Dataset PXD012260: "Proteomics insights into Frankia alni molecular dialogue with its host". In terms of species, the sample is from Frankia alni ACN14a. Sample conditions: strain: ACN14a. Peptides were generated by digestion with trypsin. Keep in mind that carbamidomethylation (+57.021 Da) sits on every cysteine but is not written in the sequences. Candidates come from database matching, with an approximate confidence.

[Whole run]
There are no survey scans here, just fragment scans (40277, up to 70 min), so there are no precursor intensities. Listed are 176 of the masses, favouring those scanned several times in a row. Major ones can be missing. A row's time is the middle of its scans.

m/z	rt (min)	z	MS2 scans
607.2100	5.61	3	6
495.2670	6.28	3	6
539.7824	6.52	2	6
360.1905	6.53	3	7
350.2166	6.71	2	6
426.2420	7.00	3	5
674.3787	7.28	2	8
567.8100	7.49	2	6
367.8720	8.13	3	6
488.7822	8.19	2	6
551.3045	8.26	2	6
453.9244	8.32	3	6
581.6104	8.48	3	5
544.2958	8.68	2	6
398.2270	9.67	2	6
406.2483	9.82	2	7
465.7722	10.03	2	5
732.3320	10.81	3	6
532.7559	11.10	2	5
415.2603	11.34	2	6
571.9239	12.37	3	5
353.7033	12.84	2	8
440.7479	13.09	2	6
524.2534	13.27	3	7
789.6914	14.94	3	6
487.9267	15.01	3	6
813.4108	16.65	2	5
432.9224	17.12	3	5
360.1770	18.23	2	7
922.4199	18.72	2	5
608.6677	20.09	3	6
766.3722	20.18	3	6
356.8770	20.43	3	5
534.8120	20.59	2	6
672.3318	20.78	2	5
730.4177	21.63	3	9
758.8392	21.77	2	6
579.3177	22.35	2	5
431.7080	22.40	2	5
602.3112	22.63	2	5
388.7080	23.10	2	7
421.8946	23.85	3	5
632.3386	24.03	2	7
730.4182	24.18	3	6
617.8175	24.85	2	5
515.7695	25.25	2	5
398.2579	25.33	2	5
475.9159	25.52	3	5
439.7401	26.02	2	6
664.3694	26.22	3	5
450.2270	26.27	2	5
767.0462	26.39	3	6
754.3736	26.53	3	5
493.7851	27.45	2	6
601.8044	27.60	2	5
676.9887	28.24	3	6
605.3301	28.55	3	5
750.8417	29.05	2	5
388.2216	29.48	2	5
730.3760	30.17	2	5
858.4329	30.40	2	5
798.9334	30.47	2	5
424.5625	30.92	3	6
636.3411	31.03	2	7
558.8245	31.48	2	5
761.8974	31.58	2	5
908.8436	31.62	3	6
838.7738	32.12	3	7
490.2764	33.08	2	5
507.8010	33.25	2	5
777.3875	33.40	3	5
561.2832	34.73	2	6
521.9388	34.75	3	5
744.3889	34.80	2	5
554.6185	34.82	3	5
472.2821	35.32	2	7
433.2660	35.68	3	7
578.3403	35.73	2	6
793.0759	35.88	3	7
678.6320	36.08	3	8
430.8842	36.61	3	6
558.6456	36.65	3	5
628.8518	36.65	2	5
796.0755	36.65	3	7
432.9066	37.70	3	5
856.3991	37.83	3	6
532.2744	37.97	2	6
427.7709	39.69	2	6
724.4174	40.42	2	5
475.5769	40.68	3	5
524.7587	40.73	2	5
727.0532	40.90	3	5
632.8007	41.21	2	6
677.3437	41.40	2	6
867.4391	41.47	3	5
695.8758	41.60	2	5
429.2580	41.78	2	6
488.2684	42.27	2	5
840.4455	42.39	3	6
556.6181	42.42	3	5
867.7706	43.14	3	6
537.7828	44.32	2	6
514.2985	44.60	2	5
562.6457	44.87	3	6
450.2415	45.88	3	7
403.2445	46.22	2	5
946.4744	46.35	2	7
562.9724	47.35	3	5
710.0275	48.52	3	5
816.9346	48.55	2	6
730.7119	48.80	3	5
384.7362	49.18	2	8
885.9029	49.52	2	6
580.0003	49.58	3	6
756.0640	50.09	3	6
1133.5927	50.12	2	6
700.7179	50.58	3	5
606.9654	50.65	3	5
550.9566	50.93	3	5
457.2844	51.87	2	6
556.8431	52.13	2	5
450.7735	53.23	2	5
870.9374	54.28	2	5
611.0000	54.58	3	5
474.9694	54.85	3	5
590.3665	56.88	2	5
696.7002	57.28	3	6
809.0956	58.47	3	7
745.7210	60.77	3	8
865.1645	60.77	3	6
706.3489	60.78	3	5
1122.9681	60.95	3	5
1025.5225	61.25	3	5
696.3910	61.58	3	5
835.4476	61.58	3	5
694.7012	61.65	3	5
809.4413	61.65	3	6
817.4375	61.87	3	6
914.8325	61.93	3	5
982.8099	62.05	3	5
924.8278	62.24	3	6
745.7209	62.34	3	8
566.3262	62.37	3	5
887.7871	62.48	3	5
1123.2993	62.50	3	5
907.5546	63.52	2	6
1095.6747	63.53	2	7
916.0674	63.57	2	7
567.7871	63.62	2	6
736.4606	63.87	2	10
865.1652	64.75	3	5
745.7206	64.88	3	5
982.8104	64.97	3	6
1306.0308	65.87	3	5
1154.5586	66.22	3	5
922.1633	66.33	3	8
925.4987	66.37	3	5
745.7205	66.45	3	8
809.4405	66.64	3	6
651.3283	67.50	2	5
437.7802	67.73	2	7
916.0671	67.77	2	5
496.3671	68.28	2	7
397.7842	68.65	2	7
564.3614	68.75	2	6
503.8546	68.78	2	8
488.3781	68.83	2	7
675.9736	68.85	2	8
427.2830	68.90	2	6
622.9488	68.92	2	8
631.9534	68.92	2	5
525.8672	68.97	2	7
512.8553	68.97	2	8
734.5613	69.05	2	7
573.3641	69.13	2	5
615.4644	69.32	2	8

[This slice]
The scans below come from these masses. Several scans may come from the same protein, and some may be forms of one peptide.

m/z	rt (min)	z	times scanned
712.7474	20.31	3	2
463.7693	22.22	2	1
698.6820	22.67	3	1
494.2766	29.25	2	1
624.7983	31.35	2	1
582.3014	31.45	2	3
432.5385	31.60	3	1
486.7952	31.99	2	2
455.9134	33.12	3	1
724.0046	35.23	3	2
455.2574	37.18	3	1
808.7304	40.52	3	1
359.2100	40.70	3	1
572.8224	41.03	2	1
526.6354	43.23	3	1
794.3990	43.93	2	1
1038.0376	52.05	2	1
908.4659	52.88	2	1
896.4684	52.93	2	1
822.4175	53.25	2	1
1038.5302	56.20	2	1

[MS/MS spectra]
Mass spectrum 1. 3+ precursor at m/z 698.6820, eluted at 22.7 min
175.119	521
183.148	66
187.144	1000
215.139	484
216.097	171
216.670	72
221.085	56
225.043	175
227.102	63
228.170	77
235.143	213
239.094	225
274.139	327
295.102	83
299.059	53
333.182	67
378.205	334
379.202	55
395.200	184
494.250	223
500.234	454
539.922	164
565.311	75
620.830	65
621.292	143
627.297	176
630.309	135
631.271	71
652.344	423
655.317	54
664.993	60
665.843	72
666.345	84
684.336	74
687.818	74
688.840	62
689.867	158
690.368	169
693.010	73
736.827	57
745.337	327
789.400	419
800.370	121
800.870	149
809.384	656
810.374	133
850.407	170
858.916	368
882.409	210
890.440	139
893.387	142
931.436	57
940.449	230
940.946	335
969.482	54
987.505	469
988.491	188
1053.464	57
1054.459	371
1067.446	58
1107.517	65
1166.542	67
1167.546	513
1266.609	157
Peak annotations:
a2	187.14
y14(2+)	809.38
y1	175.12
b2	215.14
y8	987.51
y5	652.34
y6	789.40
y15(2+)	858.92
y16(2+) 13C	940.95
b3	378.21
y13(2+)	745.34
y16(2+)	940.45
y8(2+)	494.25
y17-17(2+)	988.49
y6(2+)	395.20
y15-17(2+)	850.41
y14-17(2+)	800.87
y7	890.44
y11(2+)	630.31
y14-18(2+)	800.37
int. VK	228.17
y4	565.31
y12(2+)	687.82
p-17(3+)	693.01
b10	1107.52
y17(3+)	664.99
y16-18(2+)	931.44
y13-17(2+)	736.83
y8-18	969.48
Call: TLYVKDDSANPTHSFKDR
How sure: very strong, 99%
Source protein: Threonine synthase (thrC-like, Q0RB65)

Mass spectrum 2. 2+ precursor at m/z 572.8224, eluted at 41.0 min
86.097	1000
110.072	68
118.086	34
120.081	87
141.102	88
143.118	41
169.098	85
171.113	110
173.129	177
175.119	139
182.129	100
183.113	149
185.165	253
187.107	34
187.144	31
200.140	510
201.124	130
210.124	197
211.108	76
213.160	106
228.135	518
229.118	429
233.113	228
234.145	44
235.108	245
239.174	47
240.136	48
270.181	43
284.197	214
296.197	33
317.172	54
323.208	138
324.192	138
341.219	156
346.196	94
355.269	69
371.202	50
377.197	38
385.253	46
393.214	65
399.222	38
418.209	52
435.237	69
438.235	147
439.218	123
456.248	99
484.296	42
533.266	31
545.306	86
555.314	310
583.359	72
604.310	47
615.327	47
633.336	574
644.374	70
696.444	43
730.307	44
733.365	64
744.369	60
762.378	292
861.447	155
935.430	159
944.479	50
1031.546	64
Peak annotations:
Imm-L/I	86.10
y5	633.34
y6	762.38
b3	284.20
y7	861.45
y1	175.12
b2	171.11
y3	435.24
y9	1031.55
y6-18	744.37
y5(2+)	317.17
y3-17	418.21
y5-18	615.33
int. GLV	270.18
a2	143.12
int. GLVE	399.22
Call: LGLVEPTPYR
How sure: very strong, 99%
Source protein: Threonine synthase (thrC-like, Q0RB65)

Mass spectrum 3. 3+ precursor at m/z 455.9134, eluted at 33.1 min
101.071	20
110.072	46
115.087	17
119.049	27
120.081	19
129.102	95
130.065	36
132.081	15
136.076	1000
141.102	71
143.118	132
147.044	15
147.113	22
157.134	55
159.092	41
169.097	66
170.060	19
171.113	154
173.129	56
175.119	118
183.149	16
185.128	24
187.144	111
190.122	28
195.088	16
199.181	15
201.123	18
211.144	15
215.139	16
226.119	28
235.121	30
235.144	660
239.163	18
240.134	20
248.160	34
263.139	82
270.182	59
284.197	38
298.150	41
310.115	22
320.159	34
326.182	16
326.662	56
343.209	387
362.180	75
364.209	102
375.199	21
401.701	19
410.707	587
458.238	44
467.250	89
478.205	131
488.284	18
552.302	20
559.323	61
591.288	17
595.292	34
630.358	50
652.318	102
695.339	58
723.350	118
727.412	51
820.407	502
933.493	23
Peak annotations:
Imm-Y	136.08
a2	235.14
y8(2+)	410.71
y8	820.41
y3	343.21
int. GL	171.11
int. GL-28	143.12
int. PAGHD	478.21
y7	723.35
y1	175.12
y6	652.32
y9(2+)	467.25
b2	263.14
y7(2+)	362.18
int. PA-28	141.10
int. PA	169.10
int. VGL	270.18
y6(2+)	326.66
Imm-H	110.07
y4	458.24
y5(2+)	298.15
int. GLL	284.20
y5	595.29
b3	320.16
int. PAG	226.12
y9	933.49
int. GHD	310.12
y11(2+)	552.30
y8-18(2+)	401.70
int. LP-28	183.15
y3-17	326.18
int. GH	195.09
int. LP	211.14
Call: YVGLLPAGHDPAR
How sure: very strong, 99%
Source protein: Threonine synthase (thrC-like, Q0RB65)

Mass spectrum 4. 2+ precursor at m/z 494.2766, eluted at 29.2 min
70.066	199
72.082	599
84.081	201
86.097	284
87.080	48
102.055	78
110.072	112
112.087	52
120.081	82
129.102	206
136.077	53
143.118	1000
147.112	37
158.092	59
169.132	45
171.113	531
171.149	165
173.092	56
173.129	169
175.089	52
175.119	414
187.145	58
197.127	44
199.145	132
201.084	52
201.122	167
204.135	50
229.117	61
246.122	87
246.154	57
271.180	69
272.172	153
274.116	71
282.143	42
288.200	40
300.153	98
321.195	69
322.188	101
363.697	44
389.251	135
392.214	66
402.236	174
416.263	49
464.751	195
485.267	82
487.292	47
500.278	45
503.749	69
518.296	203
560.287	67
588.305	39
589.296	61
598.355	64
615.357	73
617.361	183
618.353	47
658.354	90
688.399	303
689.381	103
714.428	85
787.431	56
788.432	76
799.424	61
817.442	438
Peak annotations:
a2	143.12
Imm-V	72.08
b2	171.11
y7	817.44
y1	175.12
y6	688.40
Imm-L/I	86.10
y4	518.30
y5	617.36
int. VE-28	201.12
y3	389.25
b3	300.15
p-18(2+)	485.27
Imm-E	102.06
y2-17	271.18
int. VE	229.12
y7-18	799.42
y1-17	158.09
Imm-R-17	112.09
y4-18	500.28
b3-18	282.14
y2	288.20
Call: AVEAVETLR
How sure: very strong, 99%
Source protein: DUF8083 domain-containing protein (FRAAL0133, Q0RUC8)

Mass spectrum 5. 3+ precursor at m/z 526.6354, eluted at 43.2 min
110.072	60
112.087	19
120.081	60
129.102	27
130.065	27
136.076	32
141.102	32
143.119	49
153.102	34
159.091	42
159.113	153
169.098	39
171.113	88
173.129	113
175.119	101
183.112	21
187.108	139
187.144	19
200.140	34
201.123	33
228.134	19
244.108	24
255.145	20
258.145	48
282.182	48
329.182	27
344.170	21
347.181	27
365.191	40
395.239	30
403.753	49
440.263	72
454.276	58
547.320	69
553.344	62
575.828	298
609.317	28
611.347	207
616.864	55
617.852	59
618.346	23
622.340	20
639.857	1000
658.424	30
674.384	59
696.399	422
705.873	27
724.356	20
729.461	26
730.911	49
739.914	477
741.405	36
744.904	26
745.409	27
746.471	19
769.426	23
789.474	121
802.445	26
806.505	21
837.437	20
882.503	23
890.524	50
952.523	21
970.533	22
Peak annotations:
y12(2+)	639.86
y14(2+)	739.91
y13(2+)	696.40
y10(2+)	575.83
y11(2+)	611.35
a2	159.11
b2	187.11
y7-17	789.47
int. SL-28	173.13
y1	175.12
int. LG	171.11
y4	440.26
y9(2+)	547.32
y8(2+)	454.28
y8-17	890.52
y14-18(2+)	730.91
int. LG-28	143.12
y7(2+)	403.75
int. SLG	258.15
b3-18	282.18
Imm-W	159.09
b2-18	169.10
int. SL	201.12
y7-17(2+)	395.24
int. SLGA	329.18
int. GW	244.11
b12(2+)	618.35
y7	806.51
int. SL-18	183.11
y2-17	255.15
Imm-R-17	112.09
Call: VSLGAGWTPLRPAPR
How sure: very strong, 99%
Source protein: Threonine synthase (thrC-like, Q0RB65)

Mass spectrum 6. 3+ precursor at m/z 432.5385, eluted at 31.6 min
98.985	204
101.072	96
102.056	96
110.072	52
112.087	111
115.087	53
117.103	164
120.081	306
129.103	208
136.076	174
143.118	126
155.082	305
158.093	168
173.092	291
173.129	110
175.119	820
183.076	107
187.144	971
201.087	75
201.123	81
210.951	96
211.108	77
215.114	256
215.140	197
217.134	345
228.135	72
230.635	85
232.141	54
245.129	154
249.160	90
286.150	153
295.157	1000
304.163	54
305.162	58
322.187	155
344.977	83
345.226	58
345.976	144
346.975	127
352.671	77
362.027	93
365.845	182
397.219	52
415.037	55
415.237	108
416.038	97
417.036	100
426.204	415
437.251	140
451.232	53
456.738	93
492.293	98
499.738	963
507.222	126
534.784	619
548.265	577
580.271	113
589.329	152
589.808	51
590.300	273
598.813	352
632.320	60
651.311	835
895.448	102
Peak annotations:
y4(2+)	295.16
y7(2+)	499.74
y1	175.12
y8(2+)	548.27
y6(2+)	426.20
Imm-F	120.08
a2	173.09
y8(3+)	365.85
y1-17	158.09
y2-18	286.15
int. PFFD	507.22
Imm-R-17	112.09
b2-18	183.08
a1	102.06
y3(2+)	230.64
y5(2+)	352.67
b2	201.09
y2	304.16
Call: EAPFFDERER
How sure: very strong, 99%
Source protein: Carboxymuconolactone decarboxylase-like domain-containing protein (FRAAL5010, Q0RFU1)

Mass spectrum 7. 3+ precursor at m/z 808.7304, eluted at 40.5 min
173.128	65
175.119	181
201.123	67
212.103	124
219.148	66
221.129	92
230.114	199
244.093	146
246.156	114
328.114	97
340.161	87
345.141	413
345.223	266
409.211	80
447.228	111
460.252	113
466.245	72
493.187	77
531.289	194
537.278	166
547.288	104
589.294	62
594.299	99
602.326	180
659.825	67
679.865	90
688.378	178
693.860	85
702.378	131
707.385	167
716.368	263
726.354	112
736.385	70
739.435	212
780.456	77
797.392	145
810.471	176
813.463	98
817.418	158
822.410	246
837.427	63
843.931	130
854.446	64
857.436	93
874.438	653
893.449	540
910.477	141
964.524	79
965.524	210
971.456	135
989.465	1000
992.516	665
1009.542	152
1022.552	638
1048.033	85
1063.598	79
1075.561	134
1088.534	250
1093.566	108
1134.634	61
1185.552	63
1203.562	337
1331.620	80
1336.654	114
Peak annotations:
y10	989.47
b10	992.52
y9	874.44
b9	893.45
int. TQD	345.14
y12	1203.56
y3	345.22
y7	716.37
y11	1088.53
b8	822.41
int. TQ	230.11
y5	531.29
y1	175.12
y6	602.33
b7	707.39
b5	537.28
y8	817.42
int. QD	244.09
y10-18	971.46
b11-18	1075.56
int. TQ-18	212.10
y2	246.16
b13	1336.65
y4	460.25
b9(2+)	447.23
b11	1093.57
b11(2+)	547.29
b6	594.30
y13	1331.62
y8(2+)	409.21
a10	964.52
b4	466.25
b2	201.12
b13-18(2+)	659.83
a2	173.13
y12-18	1185.55
Call: SLQHAGIDAVTQDVDGTNAADVAR
How sure: very strong, 99%
Source protein: Leucine-binding protein domain-containing protein (FRAAL3830, Q0RJ40)
Likely co-fragmented peptide: FVFRGETKPNQVPDAPPVDLAK (3+), giving y7 739.44, y8 810.47, b7 837.43, b8 965.52, y10 1022.55

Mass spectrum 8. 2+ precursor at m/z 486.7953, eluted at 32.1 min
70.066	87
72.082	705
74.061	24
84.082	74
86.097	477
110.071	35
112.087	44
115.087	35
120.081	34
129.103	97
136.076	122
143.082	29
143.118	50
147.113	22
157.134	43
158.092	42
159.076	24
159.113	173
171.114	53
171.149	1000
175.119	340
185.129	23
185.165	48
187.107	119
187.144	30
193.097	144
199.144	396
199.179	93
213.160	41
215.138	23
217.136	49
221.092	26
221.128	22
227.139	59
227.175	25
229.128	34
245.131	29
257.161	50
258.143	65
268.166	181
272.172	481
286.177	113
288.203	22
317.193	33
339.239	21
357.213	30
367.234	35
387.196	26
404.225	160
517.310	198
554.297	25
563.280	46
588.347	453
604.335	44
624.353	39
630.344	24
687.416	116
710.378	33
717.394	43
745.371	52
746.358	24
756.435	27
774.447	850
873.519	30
Peak annotations:
a2	171.15
y8	774.45
Imm-V	72.08
Imm-L/I	86.10
y6	588.35
b2	199.14
y1	175.12
y5	517.31
b3-18	268.17
int. VS-28	159.11
y4	404.23
int. VS	187.11
y7	687.42
b3	286.18
int. SVA	258.14
int. VA	171.11
int. VA-28	143.12
Imm-R-17	112.09
int. AL-28	157.13
y1-17	158.09
int. AA-28	115.09
b4-18	367.23
y2-17	229.13
y3	317.19
y9	873.52
int. VSVA	357.21
int. AA	143.08
y8-18	756.44
y4-17	387.20
int. SA	159.08
int. AL	185.13
Call: VVSVALSAAR
How sure: very strong, 99%
Source protein: Threonine synthase (thrC-like, Q0RB65)

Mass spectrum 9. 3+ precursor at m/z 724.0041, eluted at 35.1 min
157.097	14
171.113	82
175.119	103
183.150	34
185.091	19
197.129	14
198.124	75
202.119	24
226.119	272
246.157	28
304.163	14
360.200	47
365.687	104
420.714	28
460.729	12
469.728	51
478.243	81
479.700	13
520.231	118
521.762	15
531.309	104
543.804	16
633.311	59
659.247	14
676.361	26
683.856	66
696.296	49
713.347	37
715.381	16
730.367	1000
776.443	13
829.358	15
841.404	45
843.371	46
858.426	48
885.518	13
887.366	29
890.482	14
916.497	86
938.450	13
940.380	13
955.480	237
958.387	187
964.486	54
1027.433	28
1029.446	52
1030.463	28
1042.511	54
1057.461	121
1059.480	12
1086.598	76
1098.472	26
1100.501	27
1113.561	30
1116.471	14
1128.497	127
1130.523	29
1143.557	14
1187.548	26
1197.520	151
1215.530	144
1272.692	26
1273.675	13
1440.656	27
Peak annotations:
y6	730.37
int. PQ	226.12
y8	955.48
b9	958.39
b12-18	1197.52
b12	1215.53
b11	1128.50
b10	1057.46
y4	520.23
y6(2+)	365.69
y1	175.12
b2	171.11
y8(2+)	478.24
int. PQ-28	198.12
y5	633.31
y9	1042.51
y8-17(2+)	469.73
b7	696.30
y7	858.43
y3	360.20
b8	843.37
y7-17	841.40
y6-17	713.35
a11	1100.50
int. SP	185.09
y9(2+)	521.76
int. SP-28	157.10
b9-18	940.38
b9(2+)	479.70
y8-17	938.45
Call: VAESGDHFDVASPQPLCGQR
How sure: very strong, 99%
Source protein: Leucine-binding protein domain-containing protein (FRAAL3830, Q0RJ40)

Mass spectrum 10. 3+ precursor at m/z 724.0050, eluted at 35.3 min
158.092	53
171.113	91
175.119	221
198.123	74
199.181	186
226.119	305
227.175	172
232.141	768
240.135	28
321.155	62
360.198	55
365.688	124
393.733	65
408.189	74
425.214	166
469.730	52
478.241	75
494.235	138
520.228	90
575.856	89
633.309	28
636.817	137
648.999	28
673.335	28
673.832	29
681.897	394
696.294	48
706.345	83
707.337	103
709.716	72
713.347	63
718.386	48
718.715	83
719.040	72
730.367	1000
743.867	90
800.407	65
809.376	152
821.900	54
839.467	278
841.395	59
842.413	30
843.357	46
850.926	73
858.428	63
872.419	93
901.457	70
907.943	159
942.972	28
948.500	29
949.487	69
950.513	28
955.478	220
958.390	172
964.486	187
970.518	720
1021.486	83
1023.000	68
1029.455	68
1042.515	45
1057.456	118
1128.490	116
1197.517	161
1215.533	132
Same precursor as scan 9 and at about the same time. Shared peaks include scan 9's y4, y5, y6, y6(2+), y7, y8, y8(2+) and y9.
Peak annotations:
y6	730.37
y1	175.12
y8	955.48
b9	958.39
b12-18	1197.52
b12	1215.53
y6(2+)	365.69
b10	1057.46
b11	1128.49
b2	171.11
y4	520.23
y8(2+)	478.24
y6-17	713.35
y7	858.43
y7-17	841.40
y3	360.20
y1-17	158.09
y8-17(2+)	469.73
b7	696.29
b8	843.36
y9	1042.52
y5	633.31
Call: VAESGDHFDVASPQPLCGQR
How sure: very strong, 99%
Source protein: Leucine-binding protein domain-containing protein (FRAAL3830, Q0RJ40)

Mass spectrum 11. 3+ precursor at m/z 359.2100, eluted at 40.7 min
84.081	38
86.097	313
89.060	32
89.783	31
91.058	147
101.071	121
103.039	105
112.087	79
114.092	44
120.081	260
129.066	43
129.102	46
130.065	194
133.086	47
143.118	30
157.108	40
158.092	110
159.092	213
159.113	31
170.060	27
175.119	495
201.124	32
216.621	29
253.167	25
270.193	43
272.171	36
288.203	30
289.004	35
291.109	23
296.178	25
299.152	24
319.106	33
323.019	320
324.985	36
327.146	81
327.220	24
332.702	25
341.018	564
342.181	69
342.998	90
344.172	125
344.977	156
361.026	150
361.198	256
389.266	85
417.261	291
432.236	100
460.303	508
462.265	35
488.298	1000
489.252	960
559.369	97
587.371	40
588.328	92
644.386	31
Peak annotations:
b4	488.30
y4	489.25
a4	460.30
y1	175.12
Imm-L/I	86.10
b3	417.26
Imm-F	120.08
y2	361.20
Imm-W	159.09
y2-17	344.17
int. GA-28	101.07
y1-17	158.09
y3	432.24
a5	559.37
y5	588.33
a3	389.27
Imm-R-17	112.09
int. GA	129.07
b2	270.19
y1-18	157.11
b5	587.37
b6	644.39
y3(2+)	216.62
b2-17	253.17
Call: RLFAVGAWR
How sure: very strong, 99%
Source protein: Carboxymuconolactone decarboxylase-like domain-containing protein (FRAAL5010, Q0RFU1)

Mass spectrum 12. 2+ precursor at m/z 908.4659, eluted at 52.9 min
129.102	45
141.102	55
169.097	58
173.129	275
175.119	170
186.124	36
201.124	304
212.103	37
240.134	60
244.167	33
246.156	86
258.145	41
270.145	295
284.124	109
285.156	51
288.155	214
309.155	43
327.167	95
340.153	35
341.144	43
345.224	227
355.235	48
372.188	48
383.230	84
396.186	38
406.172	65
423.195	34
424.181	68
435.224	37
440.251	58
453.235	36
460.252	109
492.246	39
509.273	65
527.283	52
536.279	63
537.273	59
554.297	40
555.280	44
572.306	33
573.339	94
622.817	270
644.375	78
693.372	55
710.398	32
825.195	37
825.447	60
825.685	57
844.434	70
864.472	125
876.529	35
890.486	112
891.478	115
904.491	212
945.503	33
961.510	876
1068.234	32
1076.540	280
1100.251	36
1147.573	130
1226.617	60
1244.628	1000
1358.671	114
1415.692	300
Peak annotations:
y12	1244.63
y9	961.51
b2	201.12
y14	1415.69
b3-18	270.15
y10	1076.54
a2	173.13
y12(2+)	622.82
y3	345.22
b3	288.16
y8	904.49
y1	175.12
y11	1147.57
y13	1358.67
int. PAD	284.12
y4	460.25
y5	573.34
y2	246.16
b4-18	383.23
y6	644.38
y12-18	1226.62
int. SIG-18	240.13
int. PA	169.10
b5-18	440.25
int. PA-28	141.10
int. IGN	285.16
int. SIGN	372.19
b6-17	555.28
int. PADG	341.14
int. SIG	258.15
b6-18	554.30
int. NP	212.10
b6	572.31
Call: SLSIGNPADGPYALDVAR
How sure: very strong, 99%
Source protein: Threonine synthase (thrC-like, Q0RB65)

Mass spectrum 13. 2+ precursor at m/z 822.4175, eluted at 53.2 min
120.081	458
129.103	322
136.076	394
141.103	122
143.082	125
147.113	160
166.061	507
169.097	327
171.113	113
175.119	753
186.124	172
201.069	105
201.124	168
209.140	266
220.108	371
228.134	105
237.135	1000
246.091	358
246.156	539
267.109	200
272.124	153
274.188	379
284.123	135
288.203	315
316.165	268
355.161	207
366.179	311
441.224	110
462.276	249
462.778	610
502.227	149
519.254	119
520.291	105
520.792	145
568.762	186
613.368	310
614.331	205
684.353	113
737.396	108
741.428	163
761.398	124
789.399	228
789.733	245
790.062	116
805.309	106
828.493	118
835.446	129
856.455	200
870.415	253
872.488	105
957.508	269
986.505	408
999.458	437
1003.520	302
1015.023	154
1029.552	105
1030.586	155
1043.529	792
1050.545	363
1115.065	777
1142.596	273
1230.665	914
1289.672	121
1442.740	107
Peak annotations:
y10	1043.53
y1	175.12
Imm-F	120.08
y9	986.51
y2	274.19
y11	1142.60
int. PAF	316.17
b4	355.16
y5	614.33
b5	502.23
b3	284.12
y6	761.40
y12	1289.67
Call: DAPAFVGPGAFPQDVR
How sure: strong, 90%
Source protein: Riboflavin/cytosine deaminase (Partial) (FRAAL1884, Q0RPJ7)

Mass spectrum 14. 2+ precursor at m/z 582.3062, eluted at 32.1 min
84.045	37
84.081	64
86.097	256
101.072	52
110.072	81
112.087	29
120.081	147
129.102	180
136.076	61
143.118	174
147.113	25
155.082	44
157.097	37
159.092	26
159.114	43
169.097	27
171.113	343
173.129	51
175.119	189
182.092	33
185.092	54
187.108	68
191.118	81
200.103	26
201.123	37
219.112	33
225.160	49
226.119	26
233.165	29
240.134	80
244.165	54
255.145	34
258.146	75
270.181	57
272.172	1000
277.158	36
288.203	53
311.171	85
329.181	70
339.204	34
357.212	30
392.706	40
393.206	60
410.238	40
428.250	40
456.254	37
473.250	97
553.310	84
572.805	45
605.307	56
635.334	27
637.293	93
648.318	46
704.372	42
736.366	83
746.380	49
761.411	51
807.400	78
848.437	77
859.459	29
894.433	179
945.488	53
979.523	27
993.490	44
Peak annotations:
y2	272.17
b2	171.11
y1	175.12
y8	894.43
a2	143.12
y5	637.29
y6	736.37
int. AVS-18	240.13
y7	807.40
int. AVS	258.15
int. AVSA	329.18
int. VS	187.11
Imm-Y	136.08
b3	270.18
int. VS-28	159.11
b5-18	410.24
b5	428.25
y2-17	255.15
b4-18	339.20
b4	357.21
Imm-R-17	112.09
int. VS-18	169.10
Call: VAVSAVSYDPR
How sure: very strong, 99%
Source protein: Leucine-binding protein domain-containing protein (FRAAL3830, Q0RJ40)

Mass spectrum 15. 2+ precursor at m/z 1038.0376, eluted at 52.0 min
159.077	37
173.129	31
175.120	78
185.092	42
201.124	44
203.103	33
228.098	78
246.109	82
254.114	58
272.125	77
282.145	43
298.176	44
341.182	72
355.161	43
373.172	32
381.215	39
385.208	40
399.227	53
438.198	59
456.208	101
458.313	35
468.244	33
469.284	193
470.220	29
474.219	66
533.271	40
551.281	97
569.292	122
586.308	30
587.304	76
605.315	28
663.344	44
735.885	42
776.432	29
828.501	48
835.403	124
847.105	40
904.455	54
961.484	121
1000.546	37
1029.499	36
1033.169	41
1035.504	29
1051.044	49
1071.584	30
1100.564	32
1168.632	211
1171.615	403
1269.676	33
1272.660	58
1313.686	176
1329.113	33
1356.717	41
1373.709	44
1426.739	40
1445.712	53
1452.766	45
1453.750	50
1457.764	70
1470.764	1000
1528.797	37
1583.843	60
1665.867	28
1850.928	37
Peak annotations: none made
Call: none found
Several fragments fit a peptide of similar m/z: SASLEPTDIVHINAHATSTPAGDVAEAVALR (3+), giving b2 159.08, y1 175.12, b3 246.11, y10 1000.55, y11 1071.58, y12 1168.63, y13 1269.68, y14 1356.72, y15 1457.76, y16 1528.80, y19 1850.93

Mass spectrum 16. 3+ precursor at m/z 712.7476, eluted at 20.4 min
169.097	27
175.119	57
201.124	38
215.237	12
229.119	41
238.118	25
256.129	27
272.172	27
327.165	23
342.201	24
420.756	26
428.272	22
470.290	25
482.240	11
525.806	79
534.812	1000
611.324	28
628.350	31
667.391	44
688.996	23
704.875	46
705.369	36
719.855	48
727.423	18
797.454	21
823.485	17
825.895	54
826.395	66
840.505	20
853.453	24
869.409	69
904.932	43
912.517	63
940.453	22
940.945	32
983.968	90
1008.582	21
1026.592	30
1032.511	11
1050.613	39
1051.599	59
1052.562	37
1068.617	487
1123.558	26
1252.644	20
Peak annotations: none made
Call: none found
Several fragments fit a peptide of similar m/z: APSAASPDGERAGDADQPAPVR (3+), giving b2 169.10, y1 175.12, b3 256.13, b4 327.17, y6 667.39, y8 853.45, y12 1252.64

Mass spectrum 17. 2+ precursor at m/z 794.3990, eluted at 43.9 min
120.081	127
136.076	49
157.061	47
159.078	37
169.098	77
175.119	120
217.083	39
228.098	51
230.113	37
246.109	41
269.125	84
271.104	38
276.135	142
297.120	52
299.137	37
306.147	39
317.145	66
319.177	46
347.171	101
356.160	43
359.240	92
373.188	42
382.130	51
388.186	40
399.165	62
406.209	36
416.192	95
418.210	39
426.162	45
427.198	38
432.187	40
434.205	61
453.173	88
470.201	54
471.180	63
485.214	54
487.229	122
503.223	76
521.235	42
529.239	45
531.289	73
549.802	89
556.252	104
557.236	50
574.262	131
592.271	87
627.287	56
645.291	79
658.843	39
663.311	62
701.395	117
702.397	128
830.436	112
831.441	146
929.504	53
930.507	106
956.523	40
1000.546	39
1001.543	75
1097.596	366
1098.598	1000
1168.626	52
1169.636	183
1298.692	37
Peak annotations:
y11 13C	1098.60
y11	1097.60
y12 13C	1169.64
y8 13C	831.44
y7 13C	702.40
y1	175.12
y7	701.40
y8	830.44
y9 13C	930.51
y3	359.24
y10 13C	1001.54
y5	531.29
b6-18	471.18
y9	929.50
y12	1168.63
y10	1000.55
b4-18	271.10
Call: GGSSEAPAVEGIGDLAR picked at isotope +2
How sure: very strong, 99%
Source protein: DUF8083 domain-containing protein (FRAAL0133, Q0RUC8)

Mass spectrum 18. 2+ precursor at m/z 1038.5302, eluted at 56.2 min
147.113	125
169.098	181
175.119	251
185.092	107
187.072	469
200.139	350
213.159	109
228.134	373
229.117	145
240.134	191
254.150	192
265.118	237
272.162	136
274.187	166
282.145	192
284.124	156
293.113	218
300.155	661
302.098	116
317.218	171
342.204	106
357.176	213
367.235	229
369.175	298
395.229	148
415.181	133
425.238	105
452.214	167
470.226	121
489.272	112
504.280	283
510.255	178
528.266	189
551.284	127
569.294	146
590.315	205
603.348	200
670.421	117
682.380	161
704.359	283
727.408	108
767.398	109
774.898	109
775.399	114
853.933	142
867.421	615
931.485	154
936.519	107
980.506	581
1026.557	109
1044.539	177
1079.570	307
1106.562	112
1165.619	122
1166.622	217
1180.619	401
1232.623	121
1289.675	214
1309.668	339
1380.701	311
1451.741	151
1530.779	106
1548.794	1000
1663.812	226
Peak annotations:
y15	1548.79
b3	300.16
y8	867.42
y9	980.51
b2	187.07
y11	1180.62
y12	1309.67
y13	1380.70
y10	1079.57
int. PAAE	369.18
y7	704.36
y16	1663.81
y6	590.32
b3-18	282.15
int. PAA	240.13
b5	528.27
int. PA	169.10
b5-18	510.26
y3	317.22
int. DPA	284.12
y14	1451.74
b4-18	395.23
int. PAAETV	569.29
int. LD	229.12
a3	272.16
y1	147.11
int. PAAET	470.23
y15(2+) 13C	775.40
y5	489.27
y15(2+)	774.90
int. VI	213.16
b8	767.40
int. LLD	342.20
y15-18	1530.78
Call: EGLLDPAAETVIYNTGDGLK
How sure: very strong, 99%
Source protein: Threonine synthase (thrC-like, Q0RB65)

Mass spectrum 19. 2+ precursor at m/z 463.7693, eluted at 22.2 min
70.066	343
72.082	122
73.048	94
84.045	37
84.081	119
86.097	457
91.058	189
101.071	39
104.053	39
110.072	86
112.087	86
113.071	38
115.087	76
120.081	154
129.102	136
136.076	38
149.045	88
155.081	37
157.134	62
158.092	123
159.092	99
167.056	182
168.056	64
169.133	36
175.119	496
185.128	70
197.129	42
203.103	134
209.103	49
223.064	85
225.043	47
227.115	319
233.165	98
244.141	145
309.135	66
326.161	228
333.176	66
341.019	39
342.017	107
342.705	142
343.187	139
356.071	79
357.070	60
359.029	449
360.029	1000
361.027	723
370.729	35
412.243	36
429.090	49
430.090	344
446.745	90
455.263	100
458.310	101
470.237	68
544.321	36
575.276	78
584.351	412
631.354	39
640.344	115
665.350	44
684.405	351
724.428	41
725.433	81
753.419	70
Peak annotations:
y1	175.12
Imm-L/I	86.10
y5	584.35
Imm-P	70.07
b2-17	326.16
b2	343.19
y1-17	158.09
p-17(2+)	455.26
Imm-W	159.09
Imm-R-17	112.09
Imm-Q	101.07
Imm-Q-17	84.05
a3	412.24
y6(2+)	370.73
Call: WRPLQAR
How sure: strong, 95%
Source protein: DUF8083 domain-containing protein (FRAAL0133, Q0RUC8)

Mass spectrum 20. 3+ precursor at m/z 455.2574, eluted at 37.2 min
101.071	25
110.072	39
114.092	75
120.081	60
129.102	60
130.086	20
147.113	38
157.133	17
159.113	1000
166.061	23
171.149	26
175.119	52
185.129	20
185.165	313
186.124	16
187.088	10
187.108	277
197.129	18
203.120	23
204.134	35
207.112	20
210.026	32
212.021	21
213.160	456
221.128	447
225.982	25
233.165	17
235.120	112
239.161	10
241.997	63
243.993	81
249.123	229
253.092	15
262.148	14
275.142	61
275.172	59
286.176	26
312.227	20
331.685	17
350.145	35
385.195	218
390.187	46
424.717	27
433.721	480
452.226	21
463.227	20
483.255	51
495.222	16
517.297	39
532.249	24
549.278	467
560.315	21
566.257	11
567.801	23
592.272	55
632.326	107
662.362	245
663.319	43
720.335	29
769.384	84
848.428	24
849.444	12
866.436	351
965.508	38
Peak annotations:
a2	159.11
y8(2+)	433.72
int. VL	213.16
y8	866.44
int. VL-28	185.17
b2	187.11
y7(2+)	385.20
int. PH	235.12
y6	632.33
y7	769.38
y1-18	129.10
y3	275.17
int. PHDLE	592.27
y9(2+)	483.26
Imm-H	110.07
y5	517.30
y9	965.51
y1	147.11
y2	204.13
int. PHD	350.15
y8-18(2+)	424.72
b3	286.18
y8-18	848.43
int. PHDL	463.23
int. VVL	312.23
y1-17	130.09
int. VP	197.13
int. HDLE	495.22
y2-18	186.12
int. HD	253.09
Call: SVVLVPHDLEAGK
How sure: very strong, 99%
Source protein: Threonine synthase (thrC-like, Q0RB65)

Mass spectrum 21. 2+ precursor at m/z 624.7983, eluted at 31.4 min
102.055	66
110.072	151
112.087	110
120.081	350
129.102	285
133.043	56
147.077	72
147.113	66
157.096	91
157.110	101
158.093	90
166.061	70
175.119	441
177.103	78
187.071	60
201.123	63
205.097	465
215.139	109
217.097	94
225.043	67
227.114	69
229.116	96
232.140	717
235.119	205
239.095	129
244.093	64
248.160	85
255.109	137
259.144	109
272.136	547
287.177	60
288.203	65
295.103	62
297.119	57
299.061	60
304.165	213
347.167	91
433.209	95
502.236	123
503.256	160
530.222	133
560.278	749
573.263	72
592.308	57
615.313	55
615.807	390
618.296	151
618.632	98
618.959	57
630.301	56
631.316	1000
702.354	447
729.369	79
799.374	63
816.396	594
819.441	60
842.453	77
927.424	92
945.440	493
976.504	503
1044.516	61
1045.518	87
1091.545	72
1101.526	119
Peak annotations:
y7	631.32
y6	560.28
y2	232.14
y9	816.40
y10	945.44
b2	205.10
y8	702.35
y1	175.12
Imm-F	120.08
int. GV-28	129.10
b3	304.17
y5	503.26
b5-17	530.22
y12	1101.53
Imm-R-17	112.09
y1-18	157.11
int. VE	229.12
b4	433.21
y10-18	927.42
int. GV	157.10
y3	347.17
y1-17	158.09
a2	177.10
Imm-E	102.06
int. EN	244.09
int. VE-28	201.12
y9-17	799.37
y11	1044.52
Call: FGVENAAGGVDGR
How sure: strong, 90%
Source protein: Leucine-binding protein domain-containing protein (FRAAL3830, Q0RJ40)
Likely co-fragmented peptide: RDPNFVLCAR (2+), giving b2 272.14, b5 630.30, b6 729.37, b7 842.45, y8 976.50

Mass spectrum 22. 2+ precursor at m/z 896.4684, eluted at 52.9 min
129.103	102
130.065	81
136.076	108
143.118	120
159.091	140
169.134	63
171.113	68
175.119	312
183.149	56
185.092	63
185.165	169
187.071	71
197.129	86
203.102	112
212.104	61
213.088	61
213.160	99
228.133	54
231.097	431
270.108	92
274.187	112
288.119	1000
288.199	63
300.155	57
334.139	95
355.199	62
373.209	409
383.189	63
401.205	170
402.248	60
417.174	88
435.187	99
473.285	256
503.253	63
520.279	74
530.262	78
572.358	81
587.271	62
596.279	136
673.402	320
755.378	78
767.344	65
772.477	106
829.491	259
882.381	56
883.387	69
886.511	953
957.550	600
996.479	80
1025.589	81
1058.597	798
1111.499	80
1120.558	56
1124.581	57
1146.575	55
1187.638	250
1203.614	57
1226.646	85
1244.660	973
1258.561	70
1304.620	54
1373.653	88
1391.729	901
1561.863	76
Peak annotations:
b3	288.12
y13	1244.66
y9	886.51
y14	1391.73
y11	1058.60
y10	957.55
b2	231.10
a4	373.21
y6	673.40
y1	175.12
y8	829.49
y4	473.29
y12	1187.64
b4	401.21
int. GI-28	143.12
a2	203.10
y7	772.48
int. FGET	435.19
int. FGE	334.14
b3-18	270.11
y13-18	1226.65
y5	572.36
b5-18	530.26
int. EG	187.07
int. GI	171.11
y2	288.20
b4-18	383.19
b2-18	213.09
y3	402.25
int. EGI	300.16
int. NL	228.13
Call: TEGIFGETAGGVTVANLR
How sure: very strong, 99%
Source protein: Threonine synthase (thrC-like, Q0RB65)

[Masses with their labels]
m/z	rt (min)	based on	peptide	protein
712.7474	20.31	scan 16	unlabelled	-
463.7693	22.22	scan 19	WRPLQAR	DUF8083 domain-containing protein (Q0RUC8)
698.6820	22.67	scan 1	TLYVKDDSANPTHSFKDR	thrC-like
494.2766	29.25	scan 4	AVEAVETLR	DUF8083 domain-containing protein (Q0RUC8)
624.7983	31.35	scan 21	FGVENAAGGVDGR	Leucine-binding protein domain-containing protein (Q0RJ40)
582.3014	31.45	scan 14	VAVSAVSYDPR	Leucine-binding protein domain-containing protein (Q0RJ40)
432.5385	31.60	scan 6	EAPFFDERER	Carboxymuconolactone decarboxylase-like domain-containing protein (Q0RFU1)
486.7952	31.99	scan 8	VVSVALSAAR	thrC-like
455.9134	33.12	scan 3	YVGLLPAGHDPAR	thrC-like
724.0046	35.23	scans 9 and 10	VAESGDHFDVASPQPLCGQR	Leucine-binding protein domain-containing protein (Q0RJ40)
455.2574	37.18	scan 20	SVVLVPHDLEAGK	thrC-like
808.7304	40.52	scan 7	SLQHAGIDAVTQDVDGTNAADVAR	Leucine-binding protein domain-containing protein (Q0RJ40)
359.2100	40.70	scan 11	RLFAVGAWR	Carboxymuconolactone decarboxylase-like domain-containing protein (Q0RFU1)
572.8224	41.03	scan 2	LGLVEPTPYR	thrC-like
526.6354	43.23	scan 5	VSLGAGWTPLRPAPR	thrC-like
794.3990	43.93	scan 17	GGSSEAPAVEGIGDLAR picked at isotope +2	DUF8083 domain-containing protein (Q0RUC8)
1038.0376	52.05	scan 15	unlabelled	-
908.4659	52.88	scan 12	SLSIGNPADGPYALDVAR	thrC-like
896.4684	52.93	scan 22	TEGIFGETAGGVTVANLR	thrC-like
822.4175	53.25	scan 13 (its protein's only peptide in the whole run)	DAPAFVGPGAFPQDVR	Riboflavin/cytosine deaminase (Partial) (Q0RPJ7) (rests on one peptide)
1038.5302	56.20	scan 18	EGLLDPAAETVIYNTGDGLK	thrC-like

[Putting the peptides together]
- Scans 1, 2, 3, 5, 8, 12, 18, 20 and 22: 9 peptides of Threonine synthase (thrC-like, Q0RB65). These scans cover residues 78-90, 92-106, 115-142, 172-184, 275-284, 318-335, 359-376 and 381-400 of its 430 residues.
- Scans 4, 17 and 19: 3 peptides of DUF8083 domain-containing protein (FRAAL0133, Q0RUC8). These scans cover residues 200-225 and 287-293 of its 297 residues.
- Scans 6 and 11: 2 peptides of Carboxymuconolactone decarboxylase-like domain-containing protein (FRAAL5010, Q0RFU1). These scans cover residues 63-81 of its 143 residues.
- Scans 7, 9, 10, 14 and 21: 4 peptides of Leucine-binding protein domain-containing protein (FRAAL3830, Q0RJ40). These scans cover residues 33-45, 161-184, 219-229 and 343-362 of its 367 residues.